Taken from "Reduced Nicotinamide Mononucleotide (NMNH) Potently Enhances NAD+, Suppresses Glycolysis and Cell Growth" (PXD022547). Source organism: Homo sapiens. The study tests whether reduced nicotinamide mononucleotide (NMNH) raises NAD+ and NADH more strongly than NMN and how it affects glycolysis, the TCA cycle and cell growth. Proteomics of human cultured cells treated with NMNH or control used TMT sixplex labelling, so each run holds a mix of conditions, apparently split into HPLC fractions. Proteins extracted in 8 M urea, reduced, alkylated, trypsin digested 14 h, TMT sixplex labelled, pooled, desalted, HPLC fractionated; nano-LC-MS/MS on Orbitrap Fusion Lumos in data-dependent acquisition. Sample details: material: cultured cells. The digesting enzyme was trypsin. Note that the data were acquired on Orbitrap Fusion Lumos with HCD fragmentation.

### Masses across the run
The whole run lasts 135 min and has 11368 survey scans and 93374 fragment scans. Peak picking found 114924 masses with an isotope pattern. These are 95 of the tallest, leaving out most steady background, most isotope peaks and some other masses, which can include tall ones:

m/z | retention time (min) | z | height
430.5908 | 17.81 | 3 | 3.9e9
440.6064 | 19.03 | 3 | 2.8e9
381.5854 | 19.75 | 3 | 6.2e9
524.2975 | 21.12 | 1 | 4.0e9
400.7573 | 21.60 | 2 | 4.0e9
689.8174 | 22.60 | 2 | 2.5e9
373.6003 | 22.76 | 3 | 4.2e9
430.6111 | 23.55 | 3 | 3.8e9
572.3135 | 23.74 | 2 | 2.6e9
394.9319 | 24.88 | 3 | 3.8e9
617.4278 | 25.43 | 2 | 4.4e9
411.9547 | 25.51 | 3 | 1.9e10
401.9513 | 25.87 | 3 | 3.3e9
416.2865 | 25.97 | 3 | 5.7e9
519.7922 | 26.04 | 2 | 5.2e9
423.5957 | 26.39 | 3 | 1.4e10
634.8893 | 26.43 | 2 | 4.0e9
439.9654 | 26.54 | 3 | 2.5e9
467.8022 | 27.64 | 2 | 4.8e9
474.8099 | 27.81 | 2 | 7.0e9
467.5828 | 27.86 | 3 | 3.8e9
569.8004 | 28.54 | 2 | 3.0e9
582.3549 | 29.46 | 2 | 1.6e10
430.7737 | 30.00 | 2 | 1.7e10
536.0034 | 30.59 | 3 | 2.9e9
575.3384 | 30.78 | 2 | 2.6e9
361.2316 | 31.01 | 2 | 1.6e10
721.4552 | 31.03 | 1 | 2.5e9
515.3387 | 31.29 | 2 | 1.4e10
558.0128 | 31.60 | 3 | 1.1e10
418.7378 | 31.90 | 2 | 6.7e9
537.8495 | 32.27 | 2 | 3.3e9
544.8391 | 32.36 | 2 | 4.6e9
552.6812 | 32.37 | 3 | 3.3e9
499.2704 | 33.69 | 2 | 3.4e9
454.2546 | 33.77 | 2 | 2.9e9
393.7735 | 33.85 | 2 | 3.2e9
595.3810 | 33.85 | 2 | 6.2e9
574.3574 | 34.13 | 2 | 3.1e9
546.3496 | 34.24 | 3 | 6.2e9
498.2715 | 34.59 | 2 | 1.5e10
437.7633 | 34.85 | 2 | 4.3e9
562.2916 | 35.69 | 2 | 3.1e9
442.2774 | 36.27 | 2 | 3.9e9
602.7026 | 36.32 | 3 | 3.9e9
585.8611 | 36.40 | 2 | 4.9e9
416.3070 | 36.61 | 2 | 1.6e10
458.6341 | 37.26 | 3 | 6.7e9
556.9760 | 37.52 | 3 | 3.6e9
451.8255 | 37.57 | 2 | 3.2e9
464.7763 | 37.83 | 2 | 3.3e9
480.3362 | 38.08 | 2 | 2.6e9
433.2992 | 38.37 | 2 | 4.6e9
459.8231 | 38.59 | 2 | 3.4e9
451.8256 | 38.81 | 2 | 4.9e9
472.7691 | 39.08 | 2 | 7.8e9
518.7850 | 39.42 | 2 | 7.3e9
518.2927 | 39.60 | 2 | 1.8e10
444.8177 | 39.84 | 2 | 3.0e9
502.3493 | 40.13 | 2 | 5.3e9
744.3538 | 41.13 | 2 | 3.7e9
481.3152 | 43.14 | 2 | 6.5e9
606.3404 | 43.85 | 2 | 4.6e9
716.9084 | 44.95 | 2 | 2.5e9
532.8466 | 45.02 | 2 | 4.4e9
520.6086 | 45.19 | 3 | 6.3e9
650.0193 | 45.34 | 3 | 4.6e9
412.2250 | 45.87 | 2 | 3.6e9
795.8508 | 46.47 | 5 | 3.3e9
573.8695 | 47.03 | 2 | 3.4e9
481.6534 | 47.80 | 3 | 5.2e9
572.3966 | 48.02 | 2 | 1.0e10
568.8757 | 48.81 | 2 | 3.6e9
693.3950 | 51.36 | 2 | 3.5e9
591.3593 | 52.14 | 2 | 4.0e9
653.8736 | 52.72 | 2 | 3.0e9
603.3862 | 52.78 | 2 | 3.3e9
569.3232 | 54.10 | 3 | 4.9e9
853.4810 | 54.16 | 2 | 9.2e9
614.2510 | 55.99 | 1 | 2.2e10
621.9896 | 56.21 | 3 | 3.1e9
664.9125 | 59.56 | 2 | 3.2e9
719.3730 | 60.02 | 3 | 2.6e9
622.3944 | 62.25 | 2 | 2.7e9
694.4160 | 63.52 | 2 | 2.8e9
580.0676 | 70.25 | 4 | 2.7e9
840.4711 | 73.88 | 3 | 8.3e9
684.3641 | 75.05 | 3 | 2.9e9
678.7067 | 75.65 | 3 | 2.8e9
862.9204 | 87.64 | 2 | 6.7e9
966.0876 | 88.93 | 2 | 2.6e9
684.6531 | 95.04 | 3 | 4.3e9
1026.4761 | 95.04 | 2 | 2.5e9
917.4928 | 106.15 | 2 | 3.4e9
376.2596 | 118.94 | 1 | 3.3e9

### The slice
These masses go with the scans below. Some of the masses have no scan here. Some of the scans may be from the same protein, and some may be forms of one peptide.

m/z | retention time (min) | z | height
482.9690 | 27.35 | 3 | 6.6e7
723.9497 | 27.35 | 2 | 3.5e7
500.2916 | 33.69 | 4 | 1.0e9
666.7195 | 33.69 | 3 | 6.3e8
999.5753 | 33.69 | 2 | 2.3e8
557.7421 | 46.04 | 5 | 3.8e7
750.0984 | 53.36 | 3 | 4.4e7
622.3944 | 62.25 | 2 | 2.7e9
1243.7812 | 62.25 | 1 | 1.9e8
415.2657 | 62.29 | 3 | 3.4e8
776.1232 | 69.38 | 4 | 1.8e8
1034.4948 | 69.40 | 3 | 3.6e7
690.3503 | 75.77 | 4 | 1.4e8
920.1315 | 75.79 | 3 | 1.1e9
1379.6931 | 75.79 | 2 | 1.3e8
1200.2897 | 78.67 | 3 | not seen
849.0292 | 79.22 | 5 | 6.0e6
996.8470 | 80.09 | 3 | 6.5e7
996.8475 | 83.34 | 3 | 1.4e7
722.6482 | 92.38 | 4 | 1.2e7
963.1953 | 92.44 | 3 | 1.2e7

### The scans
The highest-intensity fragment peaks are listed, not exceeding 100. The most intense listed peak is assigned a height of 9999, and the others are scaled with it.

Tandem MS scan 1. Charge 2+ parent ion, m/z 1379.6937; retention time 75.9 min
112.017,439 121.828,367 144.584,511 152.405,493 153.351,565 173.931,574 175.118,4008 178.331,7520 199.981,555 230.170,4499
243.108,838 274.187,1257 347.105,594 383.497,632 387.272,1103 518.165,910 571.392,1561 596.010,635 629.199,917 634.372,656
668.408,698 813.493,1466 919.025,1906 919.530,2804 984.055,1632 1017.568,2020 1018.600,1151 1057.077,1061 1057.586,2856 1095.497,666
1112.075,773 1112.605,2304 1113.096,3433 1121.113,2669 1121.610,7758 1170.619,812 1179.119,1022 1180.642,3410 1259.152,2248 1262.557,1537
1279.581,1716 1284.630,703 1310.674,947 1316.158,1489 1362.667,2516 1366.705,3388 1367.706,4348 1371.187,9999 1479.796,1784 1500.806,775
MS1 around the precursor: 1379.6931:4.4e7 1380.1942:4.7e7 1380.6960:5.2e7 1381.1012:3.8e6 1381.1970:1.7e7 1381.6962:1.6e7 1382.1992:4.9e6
Possible sequences:
1. QNC[+57.0215]DQFEK[+229.1629]LGEYGFQNALIVR [99%]
From: Albumin (ALB, P02769, Bos taurus), a common contaminant
Fragment ions: 175.118 [y1], 274.187 [y2], 387.272 [y3], 571.392 [y5], 813.493 [y7], 1017.568 [y9], 1180.642 [y10], 1366.705 [y12], 1479.796 [y13], 919.025 [y14^2], 1057.077 [y16^2], 1121.113 [y17^2], 243.108 [b2], 518.165 [b4], 1279.581 [b8], 668.408 [y6-17], 1112.605 [y17-17^2], 629.199 [b5-17], 1262.557 [b8-17], 1371.187 [p-17^2], 634.372 [FEK[+229.1629] internal], 230.170 [cleaved tag], 919.530 [y14^2 M+1], 1367.706 [y12 M+1]

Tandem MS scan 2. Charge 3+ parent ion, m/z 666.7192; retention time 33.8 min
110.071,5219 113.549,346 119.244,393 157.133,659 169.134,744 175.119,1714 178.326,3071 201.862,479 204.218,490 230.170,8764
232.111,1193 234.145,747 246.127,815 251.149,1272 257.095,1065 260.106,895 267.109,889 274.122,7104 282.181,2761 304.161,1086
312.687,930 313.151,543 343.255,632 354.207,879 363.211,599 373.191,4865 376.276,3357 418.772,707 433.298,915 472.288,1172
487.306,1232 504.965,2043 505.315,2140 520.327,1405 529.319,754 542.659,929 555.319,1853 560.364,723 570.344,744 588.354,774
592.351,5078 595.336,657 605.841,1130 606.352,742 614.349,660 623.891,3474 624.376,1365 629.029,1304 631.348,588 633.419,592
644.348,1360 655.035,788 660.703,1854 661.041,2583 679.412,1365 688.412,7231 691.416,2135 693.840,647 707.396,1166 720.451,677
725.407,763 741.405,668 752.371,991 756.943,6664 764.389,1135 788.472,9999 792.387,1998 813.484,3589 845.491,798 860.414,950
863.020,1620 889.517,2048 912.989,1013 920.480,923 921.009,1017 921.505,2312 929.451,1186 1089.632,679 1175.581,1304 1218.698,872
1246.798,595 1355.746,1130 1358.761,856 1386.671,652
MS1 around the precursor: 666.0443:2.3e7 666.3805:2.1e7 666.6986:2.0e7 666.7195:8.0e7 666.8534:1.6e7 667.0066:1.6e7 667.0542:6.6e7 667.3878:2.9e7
Possible sequences:
1. LC[+57.0215]VLHEK[+229.1629]TPVSEK[+229.1629] [99%]
From: Albumin (ALB, P02769, Bos taurus), a common contaminant
Fragment ions: 376.276 [y1], 505.315 [y2], 592.351 [y3], 691.416 [y4], 788.472 [y5], 889.517 [y6], 623.891 [y7^2], 688.412 [y8^2], 756.943 [y9^2], 813.484 [y10^2], 542.659 [y10^3], 863.020 [y11^2], 629.029 [y12^3], 274.122 [b2], 373.191 [b3], 752.371 [b6], 555.319 [b7^2], 605.841 [b8^2], 487.306 [y2-18], 679.412 [y8-18^2], 246.127 [a2], 661.041 [p-17^3], 232.111 [C[+57.0215]V-28 internal], 251.149 [LH internal], 260.106 [C[+57.0215]V internal], 267.109 [HE internal], 570.344 [EK[+229.1629]T-18 internal], 588.354 [EK[+229.1629]T internal], 110.071 [imm(H)], 230.170 [cleaved tag]

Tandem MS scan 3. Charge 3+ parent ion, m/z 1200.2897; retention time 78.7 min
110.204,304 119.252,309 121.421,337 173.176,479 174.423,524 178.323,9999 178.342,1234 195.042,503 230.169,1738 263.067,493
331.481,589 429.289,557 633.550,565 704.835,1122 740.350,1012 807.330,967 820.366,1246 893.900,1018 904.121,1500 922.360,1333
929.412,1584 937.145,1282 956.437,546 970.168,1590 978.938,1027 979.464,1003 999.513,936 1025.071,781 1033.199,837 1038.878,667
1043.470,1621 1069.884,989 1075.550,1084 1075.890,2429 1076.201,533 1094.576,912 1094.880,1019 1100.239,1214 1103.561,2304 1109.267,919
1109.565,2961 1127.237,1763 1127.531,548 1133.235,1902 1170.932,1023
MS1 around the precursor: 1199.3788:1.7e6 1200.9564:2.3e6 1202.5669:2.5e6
Possible sequences:
1. [+229.1629]-C[+57.0215]C[+57.0215]AADDK[+229.1629]EAC[+57.0215]FAVEGPK[+229.1629]LVVSTQTALA [90%]
From: Albumin (ALB, P02769, Bos taurus), a common contaminant
Fragment ions: 807.330 [b5], 922.360 [b6], 704.835 [b8^2], 740.350 [b9^2], 820.366 [b10^2], 893.900 [b11^2], 929.412 [b12^2], 978.938 [b13^2], 1043.470 [b14^2], 230.169 [cleaved tag]

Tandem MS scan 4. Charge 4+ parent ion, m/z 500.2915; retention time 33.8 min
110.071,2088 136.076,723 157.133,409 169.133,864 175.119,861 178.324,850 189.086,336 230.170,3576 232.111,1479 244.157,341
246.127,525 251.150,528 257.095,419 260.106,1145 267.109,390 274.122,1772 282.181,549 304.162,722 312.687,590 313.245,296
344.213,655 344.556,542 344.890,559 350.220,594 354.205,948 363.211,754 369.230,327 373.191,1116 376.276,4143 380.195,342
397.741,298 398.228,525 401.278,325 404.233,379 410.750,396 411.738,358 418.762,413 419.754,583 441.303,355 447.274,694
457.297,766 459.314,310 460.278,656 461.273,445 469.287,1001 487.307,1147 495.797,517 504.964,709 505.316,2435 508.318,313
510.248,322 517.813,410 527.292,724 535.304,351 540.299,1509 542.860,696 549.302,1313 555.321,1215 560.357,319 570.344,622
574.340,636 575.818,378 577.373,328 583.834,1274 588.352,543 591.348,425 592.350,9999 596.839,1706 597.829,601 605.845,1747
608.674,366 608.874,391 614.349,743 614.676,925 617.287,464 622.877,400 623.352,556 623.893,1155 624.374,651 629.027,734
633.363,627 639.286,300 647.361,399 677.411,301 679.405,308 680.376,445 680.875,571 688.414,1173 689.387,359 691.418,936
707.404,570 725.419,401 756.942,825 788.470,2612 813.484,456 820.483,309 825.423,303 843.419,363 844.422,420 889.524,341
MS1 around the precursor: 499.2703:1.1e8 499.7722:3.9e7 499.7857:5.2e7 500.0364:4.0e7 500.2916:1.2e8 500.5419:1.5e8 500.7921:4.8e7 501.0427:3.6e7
Same neutral mass as scan 2, in a different charge state and at about the same time. The peaks in common include that scan's y4, y5, y6, y7^2, y8^2, y9^2, y10^2 and y12^3.
Possible sequences:
1. LC[+57.0215]VLHEK[+229.1629]TPVSEK[+229.1629] [99%]
From: Albumin (ALB, P02769, Bos taurus), a common contaminant
Fragment ions: 376.276 [y1], 505.316 [y2], 592.350 [y3], 691.418 [y4], 788.470 [y5], 889.524 [y6], 623.893 [y7^2], 688.414 [y8^2], 756.942 [y9^2], 504.964 [y9^3], 813.484 [y10^2], 629.027 [y12^3], 274.122 [b2], 373.191 [b3], 555.321 [b7^2], 605.845 [b8^2], 404.233 [b8^3], 487.307 [y2-18], 244.157 [y2-18^2], 574.340 [y3-18], 679.405 [y8-18^2], 596.839 [b8-18^2], 246.127 [a2], 232.111 [C[+57.0215]V-28 internal], 251.150 [LH internal], 260.106 [C[+57.0215]V internal], 267.109 [HE internal], 350.220 [VLH internal], 380.195 [LHE internal], 441.303 [K[+229.1629]T-18 internal], 459.314 [K[+229.1629]T internal], 510.248 [C[+57.0215]VLH internal], 570.344 [EK[+229.1629]T-18 internal], 588.352 [EK[+229.1629]T internal], 725.419 [HEK[+229.1629]T internal], 110.071 [imm(H)], 230.170 [cleaved tag]

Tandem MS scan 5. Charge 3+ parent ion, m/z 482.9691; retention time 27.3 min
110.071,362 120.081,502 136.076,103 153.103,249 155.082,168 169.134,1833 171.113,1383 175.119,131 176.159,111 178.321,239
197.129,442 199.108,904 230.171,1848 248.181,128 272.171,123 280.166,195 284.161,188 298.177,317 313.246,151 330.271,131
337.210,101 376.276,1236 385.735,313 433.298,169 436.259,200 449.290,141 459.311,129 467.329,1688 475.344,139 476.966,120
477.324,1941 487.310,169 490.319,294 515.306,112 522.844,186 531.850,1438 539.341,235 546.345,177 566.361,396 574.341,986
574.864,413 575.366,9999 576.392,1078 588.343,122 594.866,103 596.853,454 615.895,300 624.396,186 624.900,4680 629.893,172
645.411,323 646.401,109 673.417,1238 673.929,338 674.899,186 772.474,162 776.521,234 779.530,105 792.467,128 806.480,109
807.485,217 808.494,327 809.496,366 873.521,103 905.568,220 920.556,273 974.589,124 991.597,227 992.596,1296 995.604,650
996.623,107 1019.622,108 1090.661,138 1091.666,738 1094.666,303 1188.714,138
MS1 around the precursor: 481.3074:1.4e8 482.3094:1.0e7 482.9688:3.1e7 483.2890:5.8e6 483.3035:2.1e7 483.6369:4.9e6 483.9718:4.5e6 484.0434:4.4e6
Possible sequences:
1. TPVSEK[+229.1629]VTK[+229.1629] [99%]
From: Albumin (ALB, P02769, Bos taurus), a common contaminant
Fragment ions: 376.276 [y1], 477.324 [y2], 576.392 [y3], 467.329 [y4^2], 531.850 [y5^2], 575.366 [y6^2], 624.900 [y7^2], 449.290 [y8^3], 199.108 [b2], 298.177 [b3], 436.259 [b6^2], 459.311 [y2-18], 522.844 [y5-18^2], 566.361 [y6-18^2], 615.895 [y7-18^2], 280.166 [b3-18], 171.113 [a2], 476.966 [p-18^3], 169.134 [PV-28 internal], 197.129 [PV internal], 284.161 [PVS internal], 487.310 [EK[+229.1629] internal], 574.341 [SEK[+229.1629] internal], 230.171 [cleaved tag]

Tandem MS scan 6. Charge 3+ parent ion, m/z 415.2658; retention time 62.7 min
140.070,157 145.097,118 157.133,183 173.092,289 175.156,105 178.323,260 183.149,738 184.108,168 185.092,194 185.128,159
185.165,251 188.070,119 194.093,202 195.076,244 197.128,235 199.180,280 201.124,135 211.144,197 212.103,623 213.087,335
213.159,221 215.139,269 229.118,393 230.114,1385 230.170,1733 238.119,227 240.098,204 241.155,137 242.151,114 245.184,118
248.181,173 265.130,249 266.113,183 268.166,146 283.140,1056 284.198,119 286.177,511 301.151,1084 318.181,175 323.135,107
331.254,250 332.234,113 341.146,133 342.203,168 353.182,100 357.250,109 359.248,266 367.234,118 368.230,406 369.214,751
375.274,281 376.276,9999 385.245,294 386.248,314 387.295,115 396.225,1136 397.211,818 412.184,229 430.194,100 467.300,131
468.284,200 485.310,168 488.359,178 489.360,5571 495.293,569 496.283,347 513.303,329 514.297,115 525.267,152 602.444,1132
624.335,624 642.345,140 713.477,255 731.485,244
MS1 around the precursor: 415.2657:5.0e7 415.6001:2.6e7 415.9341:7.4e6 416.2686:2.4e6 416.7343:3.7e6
Possible sequences:
1. QTALVELLK[+229.1629] [99%]
From: Albumin (ALB, P02769, Bos taurus), a common contaminant
Fragment ions: 376.276 [y1], 489.360 [y2], 245.184 [y2^2], 602.444 [y3], 731.485 [y4], 230.114 [b2], 301.151 [b3], 513.303 [b5], 642.345 [b6], 359.248 [y1-17], 713.477 [y4-18], 212.103 [b2-18], 213.087 [b2-17], 283.140 [b3-18], 396.225 [b4-18], 397.211 [b4-17], 495.293 [b5-18], 624.335 [b6-18], 485.310 [a5], 145.097 [TA-28 internal], 157.133 [AL-28 internal], 173.092 [TA internal], 185.128 [AL internal], 185.165 [LV-28 internal], 201.124 [VE-28 internal], 213.159 [LV internal], 229.118 [VE internal], 268.166 [TAL-18 internal], 284.198 [ALV internal], 286.177 [TAL internal], 342.203 [LVE internal], 385.245 [TALV internal], 230.170 [cleaved tag]

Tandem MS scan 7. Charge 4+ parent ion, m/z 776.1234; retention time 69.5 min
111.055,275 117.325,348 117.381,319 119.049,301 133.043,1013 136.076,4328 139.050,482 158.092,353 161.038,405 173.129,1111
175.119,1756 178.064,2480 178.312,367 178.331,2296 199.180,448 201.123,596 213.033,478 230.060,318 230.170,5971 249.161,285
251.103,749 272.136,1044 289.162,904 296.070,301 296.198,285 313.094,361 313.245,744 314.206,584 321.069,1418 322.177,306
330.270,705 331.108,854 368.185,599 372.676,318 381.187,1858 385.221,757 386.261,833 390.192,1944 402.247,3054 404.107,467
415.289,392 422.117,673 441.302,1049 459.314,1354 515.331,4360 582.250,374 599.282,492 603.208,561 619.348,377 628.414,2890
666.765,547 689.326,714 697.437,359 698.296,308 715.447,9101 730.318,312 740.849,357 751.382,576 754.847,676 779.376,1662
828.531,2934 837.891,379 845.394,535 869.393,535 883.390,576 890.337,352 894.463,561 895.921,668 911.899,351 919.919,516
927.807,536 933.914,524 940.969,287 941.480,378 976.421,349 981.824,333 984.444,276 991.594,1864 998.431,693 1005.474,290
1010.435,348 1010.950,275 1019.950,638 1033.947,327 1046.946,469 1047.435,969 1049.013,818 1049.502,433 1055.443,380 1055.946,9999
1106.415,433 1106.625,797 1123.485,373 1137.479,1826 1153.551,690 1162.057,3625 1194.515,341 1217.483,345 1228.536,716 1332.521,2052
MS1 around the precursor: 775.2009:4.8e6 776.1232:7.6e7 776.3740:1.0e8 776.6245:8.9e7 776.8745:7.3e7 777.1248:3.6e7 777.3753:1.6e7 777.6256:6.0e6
Possible sequences:
1. C[+57.0215]C[+57.0215]TK[+229.1629]PESERMPC[+57.0215]TEDYLSLILNR [99%]
From: Albumin (ALB, P02769, Bos taurus), a common contaminant
Fragment ions: 175.119 [y1], 289.162 [y2], 402.247 [y3], 515.331 [y4], 628.414 [y5], 715.447 [y6], 828.531 [y7], 991.594 [y8], 1106.625 [y9], 940.969 [y15^2], 1049.013 [y17^2], 1162.057 [y19^2], 927.807 [y21^3], 321.069 [b2], 422.117 [b3], 779.376 [b4], 390.192 [b4^2], 1005.474 [b6], 689.326 [b9^2], 754.847 [b10^2], 883.390 [b12^2], 933.914 [b13^2], 998.431 [b14^2], 1055.946 [b15^2], 1137.479 [b16^2], 158.092 [y1-17], 272.136 [y2-17], 385.221 [y3-17], 697.437 [y6-18], 1153.551 [y19-17^2], 404.107 [b3-18], 381.187 [b4-18^2], 1046.946 [b15-18^2], 1047.435 [b15-17^2], 1228.536 [b18-18^2], 133.043 [a1], 751.382 [a4], 173.129 [LS-28 internal], 201.123 [LS internal], 296.198 [LSL-18 internal], 314.206 [LSL internal], 441.302 [TK[+229.1629]-18 internal], 459.314 [TK[+229.1629] internal], 599.282 [PESER internal], 603.208 [PC[+57.0215]TED internal], 619.348 [C[+57.0215]TK[+229.1629] internal], 730.318 [PESERM internal], 136.076 [imm(Y)], 230.170 [cleaved tag]

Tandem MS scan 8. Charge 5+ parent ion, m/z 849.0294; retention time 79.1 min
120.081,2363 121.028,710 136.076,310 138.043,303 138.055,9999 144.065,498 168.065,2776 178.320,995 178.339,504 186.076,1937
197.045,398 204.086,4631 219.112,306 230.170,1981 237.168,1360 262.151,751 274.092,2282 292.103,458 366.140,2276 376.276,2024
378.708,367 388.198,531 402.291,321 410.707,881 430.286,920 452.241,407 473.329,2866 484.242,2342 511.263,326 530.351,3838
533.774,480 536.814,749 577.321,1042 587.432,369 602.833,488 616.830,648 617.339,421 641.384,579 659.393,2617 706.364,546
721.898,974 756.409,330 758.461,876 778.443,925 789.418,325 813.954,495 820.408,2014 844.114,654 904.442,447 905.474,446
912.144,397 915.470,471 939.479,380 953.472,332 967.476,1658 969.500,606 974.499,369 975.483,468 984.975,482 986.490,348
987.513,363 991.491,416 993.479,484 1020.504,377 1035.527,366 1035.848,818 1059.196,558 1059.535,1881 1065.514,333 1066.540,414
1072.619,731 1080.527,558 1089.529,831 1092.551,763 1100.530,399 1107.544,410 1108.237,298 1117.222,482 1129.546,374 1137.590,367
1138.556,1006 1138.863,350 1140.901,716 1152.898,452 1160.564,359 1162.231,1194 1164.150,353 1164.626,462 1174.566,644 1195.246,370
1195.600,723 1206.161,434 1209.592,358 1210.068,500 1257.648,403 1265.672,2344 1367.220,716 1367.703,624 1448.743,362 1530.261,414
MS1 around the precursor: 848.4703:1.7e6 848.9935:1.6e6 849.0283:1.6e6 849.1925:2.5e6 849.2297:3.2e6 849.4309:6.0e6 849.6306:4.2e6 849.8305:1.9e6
Possible sequences:
1. [+229.1629]-TVM[+15.9949]ENFVAFVDK[+229.1629]C[+57.0215]C[+57.0215]AADDK[+229.1629]EAC[+57.0215]FAVEGPK[+229.1629] [99%]
From: Albumin (ALB, P02769, Bos taurus), a common contaminant
Fragment ions: 376.276 [y1], 473.329 [y2], 237.168 [y2^2], 530.351 [y3], 659.393 [y4], 758.461 [y5], 953.472 [y19^3], 986.490 [y20^3], 1035.527 [y21^3], 1059.196 [y22^3], 430.286 [b2], 577.321 [b3], 706.364 [b4], 820.408 [b5], 967.476 [b6], 1066.540 [b7], 1137.590 [b8], 1035.848 [b21^3], 641.384 [y4-18], 756.409 [b5-64], 402.291 [a2], 939.479 [a6], 120.081 [imm(F)], 230.170 [cleaved tag], 1059.535 [y22^3 M+1]

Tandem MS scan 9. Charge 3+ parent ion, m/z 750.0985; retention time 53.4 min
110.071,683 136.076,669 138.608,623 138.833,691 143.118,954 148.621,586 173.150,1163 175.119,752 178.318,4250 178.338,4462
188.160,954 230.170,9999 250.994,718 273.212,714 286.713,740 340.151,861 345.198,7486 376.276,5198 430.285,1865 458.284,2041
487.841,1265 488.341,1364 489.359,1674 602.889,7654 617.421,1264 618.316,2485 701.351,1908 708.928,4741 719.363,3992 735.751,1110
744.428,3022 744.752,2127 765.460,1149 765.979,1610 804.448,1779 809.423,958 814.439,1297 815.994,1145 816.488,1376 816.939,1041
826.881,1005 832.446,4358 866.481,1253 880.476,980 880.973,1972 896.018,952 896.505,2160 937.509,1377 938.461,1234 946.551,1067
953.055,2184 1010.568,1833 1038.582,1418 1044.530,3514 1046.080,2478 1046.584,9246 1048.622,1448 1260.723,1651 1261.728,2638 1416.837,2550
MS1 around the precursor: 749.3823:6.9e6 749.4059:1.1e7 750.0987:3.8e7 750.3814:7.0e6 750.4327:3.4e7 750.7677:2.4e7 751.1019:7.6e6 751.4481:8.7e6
Possible sequences:
1. [+229.1629]-DIC[+57.0215]TLPDTEK[+229.1629]QIK[+229.1629] [99%]
From: Albumin (ALB, P02769, Bos taurus), a common contaminant
Fragment ions: 376.276 [y1], 489.359 [y2], 617.421 [y3], 487.841 [y4^2], 602.889 [y6^2], 1416.837 [y8], 708.928 [y8^2], 765.460 [y9^2], 815.994 [y10^2], 896.018 [y11^2], 345.198 [b1], 458.284 [b2], 618.316 [b3], 719.363 [b4], 832.446 [b5], 1044.530 [b7], 880.476 [b11^2], 701.351 [b4-18], 814.439 [b5-18], 430.285 [a2], 804.448 [a5], 744.428 [p-17^3], 230.170 [cleaved tag], 488.341 [y4^2 M+1], 880.973 [b11^2 M+1]

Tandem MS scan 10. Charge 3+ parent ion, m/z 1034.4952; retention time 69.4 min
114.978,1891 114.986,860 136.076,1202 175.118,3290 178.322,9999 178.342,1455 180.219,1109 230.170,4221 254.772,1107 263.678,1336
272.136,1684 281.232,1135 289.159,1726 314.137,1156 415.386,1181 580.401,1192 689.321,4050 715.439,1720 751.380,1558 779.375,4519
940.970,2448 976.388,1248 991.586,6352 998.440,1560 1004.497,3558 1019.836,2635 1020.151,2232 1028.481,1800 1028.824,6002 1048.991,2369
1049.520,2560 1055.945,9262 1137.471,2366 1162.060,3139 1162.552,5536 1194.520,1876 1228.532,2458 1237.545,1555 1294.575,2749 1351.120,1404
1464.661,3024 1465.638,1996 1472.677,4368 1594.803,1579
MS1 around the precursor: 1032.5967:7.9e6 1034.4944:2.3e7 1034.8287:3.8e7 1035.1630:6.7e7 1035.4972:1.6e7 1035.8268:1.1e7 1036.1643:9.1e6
Same neutral mass as scan 7, in a different charge state and at about the same time. Shared peaks include scan 7's b16^2, y1, y2, y6, y8, y15^2, y17^2 and y19^2.
Possible sequences:
1. C[+57.0215]C[+57.0215]TK[+229.1629]PESERMPC[+57.0215]TEDYLSLILNR [99%]
From: Albumin (ALB, P02769, Bos taurus), a common contaminant
Fragment ions: 175.118 [y1], 289.159 [y2], 715.439 [y6], 991.586 [y8], 940.970 [y15^2], 1048.991 [y17^2], 1162.060 [y19^2], 779.375 [b4], 689.321 [b9^2], 998.440 [b14^2], 1055.945 [b15^2], 1137.471 [b16^2], 1237.545 [b18^2], 272.136 [y2-17], 1228.532 [b18-18^2], 751.380 [a4], 1028.481 [p-18^3], 1028.824 [p-17^3], 136.076 [imm(Y)], 230.170 [cleaved tag], 1162.552 [y19^2 M+1]

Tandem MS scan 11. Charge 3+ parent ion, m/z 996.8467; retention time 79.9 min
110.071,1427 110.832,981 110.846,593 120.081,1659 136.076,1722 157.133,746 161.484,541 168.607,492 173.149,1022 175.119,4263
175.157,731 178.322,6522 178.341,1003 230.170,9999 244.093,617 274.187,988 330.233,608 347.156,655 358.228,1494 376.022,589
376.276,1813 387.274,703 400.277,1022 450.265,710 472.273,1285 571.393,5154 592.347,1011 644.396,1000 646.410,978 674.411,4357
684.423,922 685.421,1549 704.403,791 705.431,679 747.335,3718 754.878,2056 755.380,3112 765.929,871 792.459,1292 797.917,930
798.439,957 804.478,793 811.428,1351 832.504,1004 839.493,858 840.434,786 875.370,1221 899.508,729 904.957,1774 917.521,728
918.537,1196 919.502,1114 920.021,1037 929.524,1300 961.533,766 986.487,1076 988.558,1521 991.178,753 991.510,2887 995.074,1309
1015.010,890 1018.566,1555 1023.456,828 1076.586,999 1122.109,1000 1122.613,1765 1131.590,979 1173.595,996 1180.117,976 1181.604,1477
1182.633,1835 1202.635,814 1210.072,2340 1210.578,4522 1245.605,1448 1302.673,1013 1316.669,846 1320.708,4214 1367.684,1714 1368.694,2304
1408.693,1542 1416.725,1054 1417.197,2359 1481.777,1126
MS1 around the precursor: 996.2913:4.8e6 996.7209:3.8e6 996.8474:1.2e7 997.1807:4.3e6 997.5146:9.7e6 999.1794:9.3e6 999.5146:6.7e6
Compared with scan 1, this peptide measures about 230.15 Da heavier. Recurring here: scan 1's y1, y2, y3 and y5.
Possible sequences:
1. [+229.1629]-QNC[+57.0215]DQFEK[+229.1629]LGEYGFQN[+0.9840]ALIVR [85%]
2. [+229.1629]-QNC[+57.0215]DQ[+0.9840]FEK[+229.1629]LGEYGFQNALIVR [5%]
Same sequence; the site is what is uncertain.
From: Albumin (ALB, P02769, Bos taurus), a common contaminant
Fragment ions for the leading candidate: 175.119 [y1], 274.187 [y2], 387.274 [y3], 571.393 [y5], 961.533 [y8], 1018.566 [y9], 1367.684 [y12], 358.228 [b1], 472.273 [b2], 747.335 [b4], 754.878 [b8^2], 811.428 [b9^2], 330.233 [a1], 991.178 [p-17^3], 120.081 [imm(F)], 136.076 [imm(Y)], 230.170 [cleaved tag], 755.380 [b8^2 M+1], 1368.694 [y12 M+1]

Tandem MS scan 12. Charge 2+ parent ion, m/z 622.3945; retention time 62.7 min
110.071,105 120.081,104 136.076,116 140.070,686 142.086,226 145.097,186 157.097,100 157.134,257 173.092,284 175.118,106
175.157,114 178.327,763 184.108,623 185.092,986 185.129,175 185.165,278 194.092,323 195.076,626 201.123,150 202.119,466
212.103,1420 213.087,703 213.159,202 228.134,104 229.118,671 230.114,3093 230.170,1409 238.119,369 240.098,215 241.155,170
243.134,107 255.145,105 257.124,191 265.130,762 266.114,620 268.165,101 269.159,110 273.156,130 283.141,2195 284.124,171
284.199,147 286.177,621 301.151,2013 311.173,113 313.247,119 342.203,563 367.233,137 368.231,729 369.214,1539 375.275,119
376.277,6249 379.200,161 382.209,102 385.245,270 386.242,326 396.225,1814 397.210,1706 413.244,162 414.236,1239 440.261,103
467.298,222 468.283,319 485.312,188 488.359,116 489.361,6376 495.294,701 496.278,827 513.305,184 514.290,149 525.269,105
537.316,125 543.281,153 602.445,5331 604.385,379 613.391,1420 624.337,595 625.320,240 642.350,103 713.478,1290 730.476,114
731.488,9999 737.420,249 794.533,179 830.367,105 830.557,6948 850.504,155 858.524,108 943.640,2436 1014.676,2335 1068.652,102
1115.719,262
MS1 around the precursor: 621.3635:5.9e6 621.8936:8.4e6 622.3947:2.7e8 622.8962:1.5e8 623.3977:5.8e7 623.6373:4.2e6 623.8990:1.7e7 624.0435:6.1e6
The same neutral mass as scan 6, in a different charge state and at about the same time. Shared peaks include scan 6's b2, b3, b5, b6, y1, y2, y3 and y4.
Possible sequences:
1. QTALVELLK[+229.1629] [99%]
From: Albumin (ALB, P02769, Bos taurus), a common contaminant
Fragment ions: 376.277 [y1], 489.361 [y2], 602.445 [y3], 731.488 [y4], 830.557 [y5], 943.640 [y6], 1014.676 [y7], 1115.719 [y8], 230.114 [b2], 301.151 [b3], 414.236 [b4], 513.305 [b5], 642.350 [b6], 713.478 [y4-18], 212.103 [b2-18], 213.087 [b2-17], 283.141 [b3-18], 284.124 [b3-17], 396.225 [b4-18], 397.210 [b4-17], 495.294 [b5-18], 496.278 [b5-17], 624.337 [b6-18], 625.320 [b6-17], 737.420 [b7-18], 850.504 [b8-18], 202.119 [a2], 273.156 [a3], 386.242 [a4], 485.312 [a5], 613.391 [p-18^2], 145.097 [TA-28 internal], 157.134 [AL-28 internal], 173.092 [TA internal], 185.129 [AL internal], 185.165 [LV-28 internal], 201.123 [VE-28 internal], 213.159 [LV internal], 229.118 [VE internal], 243.134 [EL internal], 268.165 [TAL-18 internal], 284.199 [ALV internal], 286.177 [TAL internal], 342.203 [LVE internal], 385.245 [TALV internal], 230.170 [cleaved tag]

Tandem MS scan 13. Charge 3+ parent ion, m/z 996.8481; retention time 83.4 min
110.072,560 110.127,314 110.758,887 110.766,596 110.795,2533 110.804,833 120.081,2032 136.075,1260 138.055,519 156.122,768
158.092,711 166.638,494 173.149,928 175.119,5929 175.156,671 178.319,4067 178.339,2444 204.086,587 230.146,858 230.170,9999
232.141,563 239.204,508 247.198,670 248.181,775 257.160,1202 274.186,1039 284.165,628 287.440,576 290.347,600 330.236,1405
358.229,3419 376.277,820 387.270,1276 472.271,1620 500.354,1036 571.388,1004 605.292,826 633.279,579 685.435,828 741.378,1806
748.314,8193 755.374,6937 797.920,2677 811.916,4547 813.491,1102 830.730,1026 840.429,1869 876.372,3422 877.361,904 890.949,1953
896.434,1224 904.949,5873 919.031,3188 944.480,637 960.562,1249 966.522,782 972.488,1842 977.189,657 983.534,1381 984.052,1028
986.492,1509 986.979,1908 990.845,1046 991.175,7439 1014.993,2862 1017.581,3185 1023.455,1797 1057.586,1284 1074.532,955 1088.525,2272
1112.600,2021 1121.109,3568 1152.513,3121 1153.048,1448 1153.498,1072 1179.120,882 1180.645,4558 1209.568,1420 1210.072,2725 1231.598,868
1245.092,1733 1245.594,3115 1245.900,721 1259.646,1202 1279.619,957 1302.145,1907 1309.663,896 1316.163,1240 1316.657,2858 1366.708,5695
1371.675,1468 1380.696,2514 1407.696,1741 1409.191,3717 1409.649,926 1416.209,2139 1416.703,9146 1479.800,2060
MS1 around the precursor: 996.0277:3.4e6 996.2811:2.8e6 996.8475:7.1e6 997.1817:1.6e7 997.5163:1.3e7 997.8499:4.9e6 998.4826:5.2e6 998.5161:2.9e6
Same precursor as scan 11, but 4 min later. A modification may sit on another residue here, which would move the fragments between the two sites. The peaks in common include scan 11's b1, y1, y2, y3 and y5.
Possible sequences:
1. [+229.1629]-QN[+0.9840]C[+57.0215]DQFEK[+229.1629]LGEYGFQNALIVR [55%]
From: Albumin (ALB, P02769, Bos taurus), a common contaminant, if the peptide is right
Fragment ions: 175.119 [y1], 274.186 [y2], 387.270 [y3], 500.354 [y4], 571.388 [y5], 685.435 [y6], 813.491 [y7], 960.562 [y8], 1017.581 [y9], 1180.645 [y10], 1366.708 [y12], 1479.800 [y13], 919.031 [y14^2], 983.534 [y15^2], 1121.109 [y17^2], 1316.163 [y20^2], 358.229 [b1], 633.279 [b3], 748.314 [b4], 876.372 [b5], 1023.455 [b6], 755.374 [b8^2], 811.916 [b9^2], 840.429 [b10^2], 904.949 [b11^2], 986.492 [b12^2], 1014.993 [b13^2], 1088.525 [b14^2], 1209.568 [b16^2], 1245.092 [b17^2], 1407.696 [b20^2], 158.092 [y1-17], 257.160 [y2-17], 472.271 [y8-17^2], 1112.600 [y17-17^2], 896.434 [b11-17^2], 330.236 [a1], 605.292 [a3], 990.845 [p-18^3], 991.175 [p-17^3], 120.081 [imm(F)], 136.075 [imm(Y)], 230.170 [cleaved tag], 1210.072 [b16^2 M+1], 1245.594 [b17^2 M+1], 1316.657 [y20^2 M+1]

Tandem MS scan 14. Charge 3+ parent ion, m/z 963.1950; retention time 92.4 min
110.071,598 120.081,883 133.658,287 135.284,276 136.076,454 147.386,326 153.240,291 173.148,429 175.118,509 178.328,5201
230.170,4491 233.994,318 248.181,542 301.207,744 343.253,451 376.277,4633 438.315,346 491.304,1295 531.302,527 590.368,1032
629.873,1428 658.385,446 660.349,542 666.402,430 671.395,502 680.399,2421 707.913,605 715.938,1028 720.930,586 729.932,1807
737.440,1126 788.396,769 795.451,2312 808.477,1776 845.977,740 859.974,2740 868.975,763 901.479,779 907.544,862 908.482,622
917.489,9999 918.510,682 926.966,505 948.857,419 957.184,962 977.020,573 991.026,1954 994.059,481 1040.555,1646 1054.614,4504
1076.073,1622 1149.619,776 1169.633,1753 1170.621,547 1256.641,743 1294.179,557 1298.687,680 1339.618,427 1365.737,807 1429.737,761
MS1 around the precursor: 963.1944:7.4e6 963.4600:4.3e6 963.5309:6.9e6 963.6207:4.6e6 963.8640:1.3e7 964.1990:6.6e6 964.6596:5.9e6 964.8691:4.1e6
Possible sequences:
1. [+229.1629]-ATEEQLK[+229.1629]TVMEN[+0.9840]FVAFVDK[+229.1629] [99%]
From: Albumin (ALB, P02769, Bos taurus), a common contaminant
Fragment ions: 376.277 [y1], 491.304 [y2], 590.368 [y3], 737.440 [y4], 808.477 [y5], 907.544 [y6], 1054.614 [y7], 1169.633 [y8], 1298.687 [y9], 1429.737 [y10], 994.059 [y13^2], 1294.179 [y18^2], 301.207 [b1], 531.302 [b3], 660.349 [b4], 788.396 [b5], 901.479 [b6], 629.873 [b7^2], 680.399 [b8^2], 729.932 [b9^2], 795.451 [b10^2], 859.974 [b11^2], 917.489 [b12^2], 991.026 [b13^2], 1040.555 [b14^2], 1076.073 [b15^2], 1149.619 [b16^2], 1256.641 [b18^2], 1170.621 [y16-17^2], 671.395 [b8-18^2], 720.930 [b9-18^2], 908.482 [b12-18^2], 957.184 [p-18^3], 120.081 [imm(F)], 230.170 [cleaved tag]

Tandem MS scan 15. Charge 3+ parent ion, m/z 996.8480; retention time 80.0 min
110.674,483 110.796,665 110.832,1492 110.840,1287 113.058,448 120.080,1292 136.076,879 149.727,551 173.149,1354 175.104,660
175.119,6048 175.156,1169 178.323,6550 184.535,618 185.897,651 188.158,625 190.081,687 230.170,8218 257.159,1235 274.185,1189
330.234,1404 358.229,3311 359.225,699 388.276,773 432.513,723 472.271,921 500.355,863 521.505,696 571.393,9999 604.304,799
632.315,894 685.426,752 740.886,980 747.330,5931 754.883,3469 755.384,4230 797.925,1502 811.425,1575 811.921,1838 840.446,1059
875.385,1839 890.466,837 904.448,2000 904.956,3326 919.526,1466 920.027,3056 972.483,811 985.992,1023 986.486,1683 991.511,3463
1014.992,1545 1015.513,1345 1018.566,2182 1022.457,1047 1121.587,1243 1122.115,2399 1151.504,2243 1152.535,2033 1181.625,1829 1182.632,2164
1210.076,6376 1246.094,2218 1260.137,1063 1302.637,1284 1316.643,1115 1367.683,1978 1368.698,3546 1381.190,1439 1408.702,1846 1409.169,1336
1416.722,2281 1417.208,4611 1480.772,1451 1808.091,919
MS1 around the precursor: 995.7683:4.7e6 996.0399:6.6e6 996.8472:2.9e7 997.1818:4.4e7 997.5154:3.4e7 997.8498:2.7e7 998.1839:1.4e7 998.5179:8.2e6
Same precursor as scan 11 and at about the same time. Recurring here: that scan's b4, b8^2, b9^2, y1, y2, y5, y9 and y12.
Possible sequences:
1. [+229.1629]-QNC[+57.0215]DQFEK[+229.1629]LGEYGFQN[+0.9840]ALIVR [75%]
2. [+229.1629]-QNC[+57.0215]DQFEK[+229.1629]LGEYGFQ[+0.9840]NALIVR [20%]
Same sequence; the site is what is uncertain.
From: Albumin (ALB, P02769, Bos taurus), a common contaminant
Fragment ions for the leading candidate: 175.119 [y1], 274.185 [y2], 500.355 [y4], 571.393 [y5], 1018.566 [y9], 1181.625 [y10], 1367.683 [y12], 1480.772 [y13], 740.886 [y13^2], 919.526 [y14^2], 358.229 [b1], 472.271 [b2], 747.330 [b4], 875.385 [b5], 1022.457 [b6], 1151.504 [b7], 754.883 [b8^2], 811.425 [b9^2], 904.448 [b11^2], 985.992 [b12^2], 257.159 [y2-17], 330.234 [a1], 604.304 [a3], 120.080 [imm(F)], 136.076 [imm(Y)], 230.170 [cleaved tag], 755.384 [b8^2 M+1], 811.921 [b9^2 M+1], 904.956 [b11^2 M+1], 920.027 [y14^2 M+1], 986.486 [b12^2 M+1], 1182.632 [y10 M+1]

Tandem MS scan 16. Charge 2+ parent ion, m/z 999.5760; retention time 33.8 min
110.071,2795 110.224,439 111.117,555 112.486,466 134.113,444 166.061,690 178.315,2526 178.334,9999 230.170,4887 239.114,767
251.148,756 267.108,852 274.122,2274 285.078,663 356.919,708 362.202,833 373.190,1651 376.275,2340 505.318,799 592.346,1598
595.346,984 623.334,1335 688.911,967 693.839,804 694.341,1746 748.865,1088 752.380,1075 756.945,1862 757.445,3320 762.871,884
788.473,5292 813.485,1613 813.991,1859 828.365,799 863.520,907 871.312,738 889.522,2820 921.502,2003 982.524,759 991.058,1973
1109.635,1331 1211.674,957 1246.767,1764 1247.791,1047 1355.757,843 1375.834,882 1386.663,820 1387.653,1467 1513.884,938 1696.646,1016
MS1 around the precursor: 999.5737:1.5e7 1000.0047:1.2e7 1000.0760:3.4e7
Same neutral mass as scan 4, at another charge and at about the same time. Shared peaks include that scan's b3, y1, y2, y3, y5, y6, y9^2 and y10^2.
Possible sequences:
1. LC[+57.0215]VLHEK[+229.1629]TPVSEK[+229.1629] [99%]
From: Albumin (ALB, P02769, Bos taurus), a common contaminant
Fragment ions: 376.275 [y1], 505.318 [y2], 592.346 [y3], 788.473 [y5], 889.522 [y6], 1246.767 [y7], 1375.834 [y8], 756.945 [y9^2], 813.485 [y10^2], 274.122 [b2], 373.190 [b3], 623.334 [b5], 752.380 [b6], 1109.635 [b7], 991.058 [p-17^2], 110.071 [imm(H)], 230.170 [cleaved tag], 757.445 [y9^2 M+1], 813.991 [y10^2 M+1]

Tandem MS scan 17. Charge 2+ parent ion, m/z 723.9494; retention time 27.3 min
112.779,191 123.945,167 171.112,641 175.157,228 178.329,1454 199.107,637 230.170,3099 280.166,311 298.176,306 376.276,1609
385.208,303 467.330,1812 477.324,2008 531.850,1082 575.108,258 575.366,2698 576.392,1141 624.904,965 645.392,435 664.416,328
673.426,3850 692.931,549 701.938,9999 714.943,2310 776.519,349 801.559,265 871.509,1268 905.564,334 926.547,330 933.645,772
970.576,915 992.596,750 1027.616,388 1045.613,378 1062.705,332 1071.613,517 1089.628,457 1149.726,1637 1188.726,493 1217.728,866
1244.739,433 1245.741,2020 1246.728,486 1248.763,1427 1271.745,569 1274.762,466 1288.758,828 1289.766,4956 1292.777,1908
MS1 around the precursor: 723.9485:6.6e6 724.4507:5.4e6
Same neutral mass as scan 5, in a different charge state and at about the same time. Shared peaks include that scan's b3, y1, y2, y3, y4^2, y5^2, y6^2 and y7^2.
Possible sequences:
1. TPVSEK[+229.1629]VTK[+229.1629] [99%]
From: Albumin (ALB, P02769, Bos taurus), a common contaminant
Fragment ions: 376.276 [y1], 477.324 [y2], 576.392 [y3], 933.645 [y4], 467.330 [y4^2], 531.850 [y5^2], 1149.726 [y6], 575.366 [y6^2], 624.904 [y7^2], 673.426 [y8^2], 199.107 [b2], 298.176 [b3], 385.208 [b4], 871.509 [b6], 970.576 [b7], 664.416 [y8-18^2], 280.166 [b3-18], 171.112 [a2], 714.943 [p-18^2], 230.170 [cleaved tag]

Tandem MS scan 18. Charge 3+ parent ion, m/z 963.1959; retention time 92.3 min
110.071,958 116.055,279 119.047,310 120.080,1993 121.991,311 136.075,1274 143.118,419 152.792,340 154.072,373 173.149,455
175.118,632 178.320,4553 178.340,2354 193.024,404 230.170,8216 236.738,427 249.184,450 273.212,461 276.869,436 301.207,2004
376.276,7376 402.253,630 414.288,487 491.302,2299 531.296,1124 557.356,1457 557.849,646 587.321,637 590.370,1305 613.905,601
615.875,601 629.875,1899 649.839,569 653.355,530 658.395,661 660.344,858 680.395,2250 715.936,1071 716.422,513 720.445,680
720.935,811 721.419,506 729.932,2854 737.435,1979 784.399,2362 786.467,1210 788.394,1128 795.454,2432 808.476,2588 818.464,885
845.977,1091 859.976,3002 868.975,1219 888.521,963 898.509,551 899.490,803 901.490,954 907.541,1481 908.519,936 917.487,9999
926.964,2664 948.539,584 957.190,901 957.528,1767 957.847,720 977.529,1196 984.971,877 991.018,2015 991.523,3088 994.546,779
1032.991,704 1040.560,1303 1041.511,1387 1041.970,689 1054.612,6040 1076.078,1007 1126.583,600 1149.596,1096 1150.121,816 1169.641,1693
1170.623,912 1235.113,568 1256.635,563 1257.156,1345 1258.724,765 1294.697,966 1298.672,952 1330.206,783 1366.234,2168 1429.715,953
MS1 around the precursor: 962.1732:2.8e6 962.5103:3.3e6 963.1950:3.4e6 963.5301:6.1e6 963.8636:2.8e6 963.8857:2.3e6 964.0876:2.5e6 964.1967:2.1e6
Same precursor as scan 14 and at about the same time. Shared peaks include that scan's y3, y4, y5, y6, y7, y8, y9 and y10.
Possible sequences:
1. [+229.1629]-ATEEQLK[+229.1629]TVMEN[+0.9840]FVAFVDK[+229.1629] [99%]
From: Albumin (ALB, P02769, Bos taurus), a common contaminant
Fragment ions: 376.276 [y1], 491.302 [y2], 590.370 [y3], 737.435 [y4], 808.476 [y5], 907.541 [y6], 1054.612 [y7], 1169.641 [y8], 1298.672 [y9], 649.839 [y9^2], 1429.715 [y10], 301.207 [b1], 402.253 [b2], 531.296 [b3], 660.344 [b4], 788.394 [b5], 901.490 [b6], 1258.724 [b7], 629.875 [b7^2], 680.395 [b8^2], 729.932 [b9^2], 795.454 [b10^2], 859.976 [b11^2], 917.487 [b12^2], 991.018 [b13^2], 1040.560 [b14^2], 1076.078 [b15^2], 1149.596 [b16^2], 1256.635 [b18^2], 1170.623 [y16-17^2], 720.935 [b9-18^2], 721.419 [b9-17^2], 273.212 [a1], 957.190 [p-18^3], 957.528 [p-17^3], 120.080 [imm(F)], 230.170 [cleaved tag], 991.523 [b13^2 M+1]

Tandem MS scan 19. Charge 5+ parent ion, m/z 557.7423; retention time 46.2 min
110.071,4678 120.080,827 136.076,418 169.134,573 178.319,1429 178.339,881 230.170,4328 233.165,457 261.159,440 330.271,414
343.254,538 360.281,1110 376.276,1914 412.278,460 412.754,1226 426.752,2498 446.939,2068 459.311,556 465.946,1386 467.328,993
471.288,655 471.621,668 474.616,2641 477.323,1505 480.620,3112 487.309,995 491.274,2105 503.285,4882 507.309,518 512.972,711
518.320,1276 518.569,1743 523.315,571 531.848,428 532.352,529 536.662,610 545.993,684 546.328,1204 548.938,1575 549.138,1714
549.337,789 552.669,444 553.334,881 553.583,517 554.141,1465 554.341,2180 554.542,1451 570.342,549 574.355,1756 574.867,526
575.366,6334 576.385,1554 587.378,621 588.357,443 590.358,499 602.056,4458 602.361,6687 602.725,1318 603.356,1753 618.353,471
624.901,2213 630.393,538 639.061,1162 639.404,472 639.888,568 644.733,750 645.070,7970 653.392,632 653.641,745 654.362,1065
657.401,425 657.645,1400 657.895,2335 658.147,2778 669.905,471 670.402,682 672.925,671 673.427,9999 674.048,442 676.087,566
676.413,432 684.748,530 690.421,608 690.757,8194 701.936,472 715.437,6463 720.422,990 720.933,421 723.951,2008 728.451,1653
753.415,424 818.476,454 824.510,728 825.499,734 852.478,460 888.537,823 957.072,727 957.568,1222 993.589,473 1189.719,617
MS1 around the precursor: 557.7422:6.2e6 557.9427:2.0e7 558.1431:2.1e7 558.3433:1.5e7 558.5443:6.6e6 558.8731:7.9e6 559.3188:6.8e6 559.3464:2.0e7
Against scan 5, the neutral mass is about 1337.79 Da heavier. Shared peaks include scan 5's y1, y2, y4^2, y5^2, y6^2 and y7^2.
Possible sequences:
1. [+229.1629]-LC[+57.0215]VLHEK[+229.1629]TPVSEK[+229.1629]VTK[+229.1629] [99%]
From: Albumin (ALB, P02769, Bos taurus), a common contaminant
Fragment ions: 376.276 [y1], 477.323 [y2], 467.328 [y4^2], 531.848 [y5^2], 575.366 [y6^2], 624.901 [y7^2], 673.427 [y8^2], 723.951 [y9^2], 602.056 [y10^3], 645.070 [y11^3], 690.757 [y12^3], 728.451 [y13^3], 343.254 [b1], 503.285 [b2], 715.437 [b4], 426.752 [b5^2], 491.274 [b6^2], 669.905 [b7^2], 446.939 [b7^3], 720.422 [b8^2], 480.620 [b8^3], 512.972 [b9^3], 545.993 [b10^3], 459.311 [y2-18], 574.355 [a3], 554.141 [p-18^5], 554.341 [p-17^5], 487.309 [EK[+229.1629] internal], 570.342 [EK[+229.1629]T-18 internal], 588.357 [EK[+229.1629]T internal], 110.071 [imm(H)], 230.170 [cleaved tag], 532.352 [y5^2 M+1], 546.328 [b10^3 M+1], 554.542 [p-17^5 M+1], 670.402 [b7^2 M+1]

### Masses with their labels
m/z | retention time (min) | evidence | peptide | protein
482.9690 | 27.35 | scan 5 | TPVSEK[+229.1629]VTK[+229.1629] | ALB of Bos taurus, a contaminant
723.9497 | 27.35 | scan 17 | TPVSEK[+229.1629]VTK[+229.1629] | ALB of Bos taurus, a contaminant
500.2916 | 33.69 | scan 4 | LC[+57.0215]VLHEK[+229.1629]TPVSEK[+229.1629] | ALB of Bos taurus, a contaminant
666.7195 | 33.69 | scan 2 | LC[+57.0215]VLHEK[+229.1629]TPVSEK[+229.1629] | ALB of Bos taurus, a contaminant
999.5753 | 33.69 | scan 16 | LC[+57.0215]VLHEK[+229.1629]TPVSEK[+229.1629] | ALB of Bos taurus, a contaminant
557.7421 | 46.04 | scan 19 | [+229.1629]-LC[+57.0215]VLHEK[+229.1629]TPVSEK[+229.1629]VTK[+229.1629] | ALB of Bos taurus, a contaminant
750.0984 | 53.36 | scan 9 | [+229.1629]-DIC[+57.0215]TLPDTEK[+229.1629]QIK[+229.1629] | ALB of Bos taurus, a contaminant
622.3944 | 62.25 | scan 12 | QTALVELLK[+229.1629] | ALB of Bos taurus, a contaminant
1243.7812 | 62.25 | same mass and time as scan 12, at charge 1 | QTALVELLK[+229.1629] | ALB of Bos taurus, a contaminant
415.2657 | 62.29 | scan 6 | QTALVELLK[+229.1629] | ALB of Bos taurus, a contaminant
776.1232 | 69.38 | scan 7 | C[+57.0215]C[+57.0215]TK[+229.1629]PESERMPC[+57.0215]TEDYLSLILNR | ALB of Bos taurus, a contaminant
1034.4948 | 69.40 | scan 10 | C[+57.0215]C[+57.0215]TK[+229.1629]PESERMPC[+57.0215]TEDYLSLILNR | ALB of Bos taurus, a contaminant
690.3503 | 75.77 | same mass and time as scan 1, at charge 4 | QNC[+57.0215]DQFEK[+229.1629]LGEYGFQNALIVR | ALB of Bos taurus, a contaminant
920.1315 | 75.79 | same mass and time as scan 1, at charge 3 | QNC[+57.0215]DQFEK[+229.1629]LGEYGFQNALIVR | ALB of Bos taurus, a contaminant
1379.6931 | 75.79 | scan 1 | QNC[+57.0215]DQFEK[+229.1629]LGEYGFQNALIVR | ALB of Bos taurus, a contaminant
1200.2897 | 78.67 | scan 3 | [+229.1629]-C[+57.0215]C[+57.0215]AADDK[+229.1629]EAC[+57.0215]FAVEGPK[+229.1629]LVVSTQTALA | ALB of Bos taurus, a contaminant
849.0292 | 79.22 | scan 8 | [+229.1629]-TVM[+15.9949]ENFVAFVDK[+229.1629]C[+57.0215]C[+57.0215]AADDK[+229.1629]EAC[+57.0215]FAVEGPK[+229.1629] | ALB of Bos taurus, a contaminant
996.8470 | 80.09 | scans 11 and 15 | [+229.1629]-QNC[+57.0215]DQFEK[+229.1629]LGEYGFQN[+0.9840]ALIVR (site uncertain) | ALB of Bos taurus, a contaminant
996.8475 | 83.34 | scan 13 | [+229.1629]-QN[+0.9840]C[+57.0215]DQFEK[+229.1629]LGEYGFQNALIVR (uncertain) | ALB of Bos taurus, a contaminant, if the peptide is right
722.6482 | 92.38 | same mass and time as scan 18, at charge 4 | [+229.1629]-ATEEQLK[+229.1629]TVMEN[+0.9840]FVAFVDK[+229.1629] | ALB of Bos taurus, a contaminant
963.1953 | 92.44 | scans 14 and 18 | [+229.1629]-ATEEQLK[+229.1629]TVMEN[+0.9840]FVAFVDK[+229.1629] | ALB of Bos taurus, a contaminant

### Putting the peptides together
- Scans 1, 2, 3, 4, 5, 6, 7, 8, 9, 10, 11, 12, 14, 15, 16, 17, 18 and 19: 10 peptides of Albumin (ALB, P02769, Bos taurus), a common contaminant. These scans cover residues 413-433, 460-498, 535-547, 549-557 and 562-607 of its 607 residues. Scan 13 may belong here too.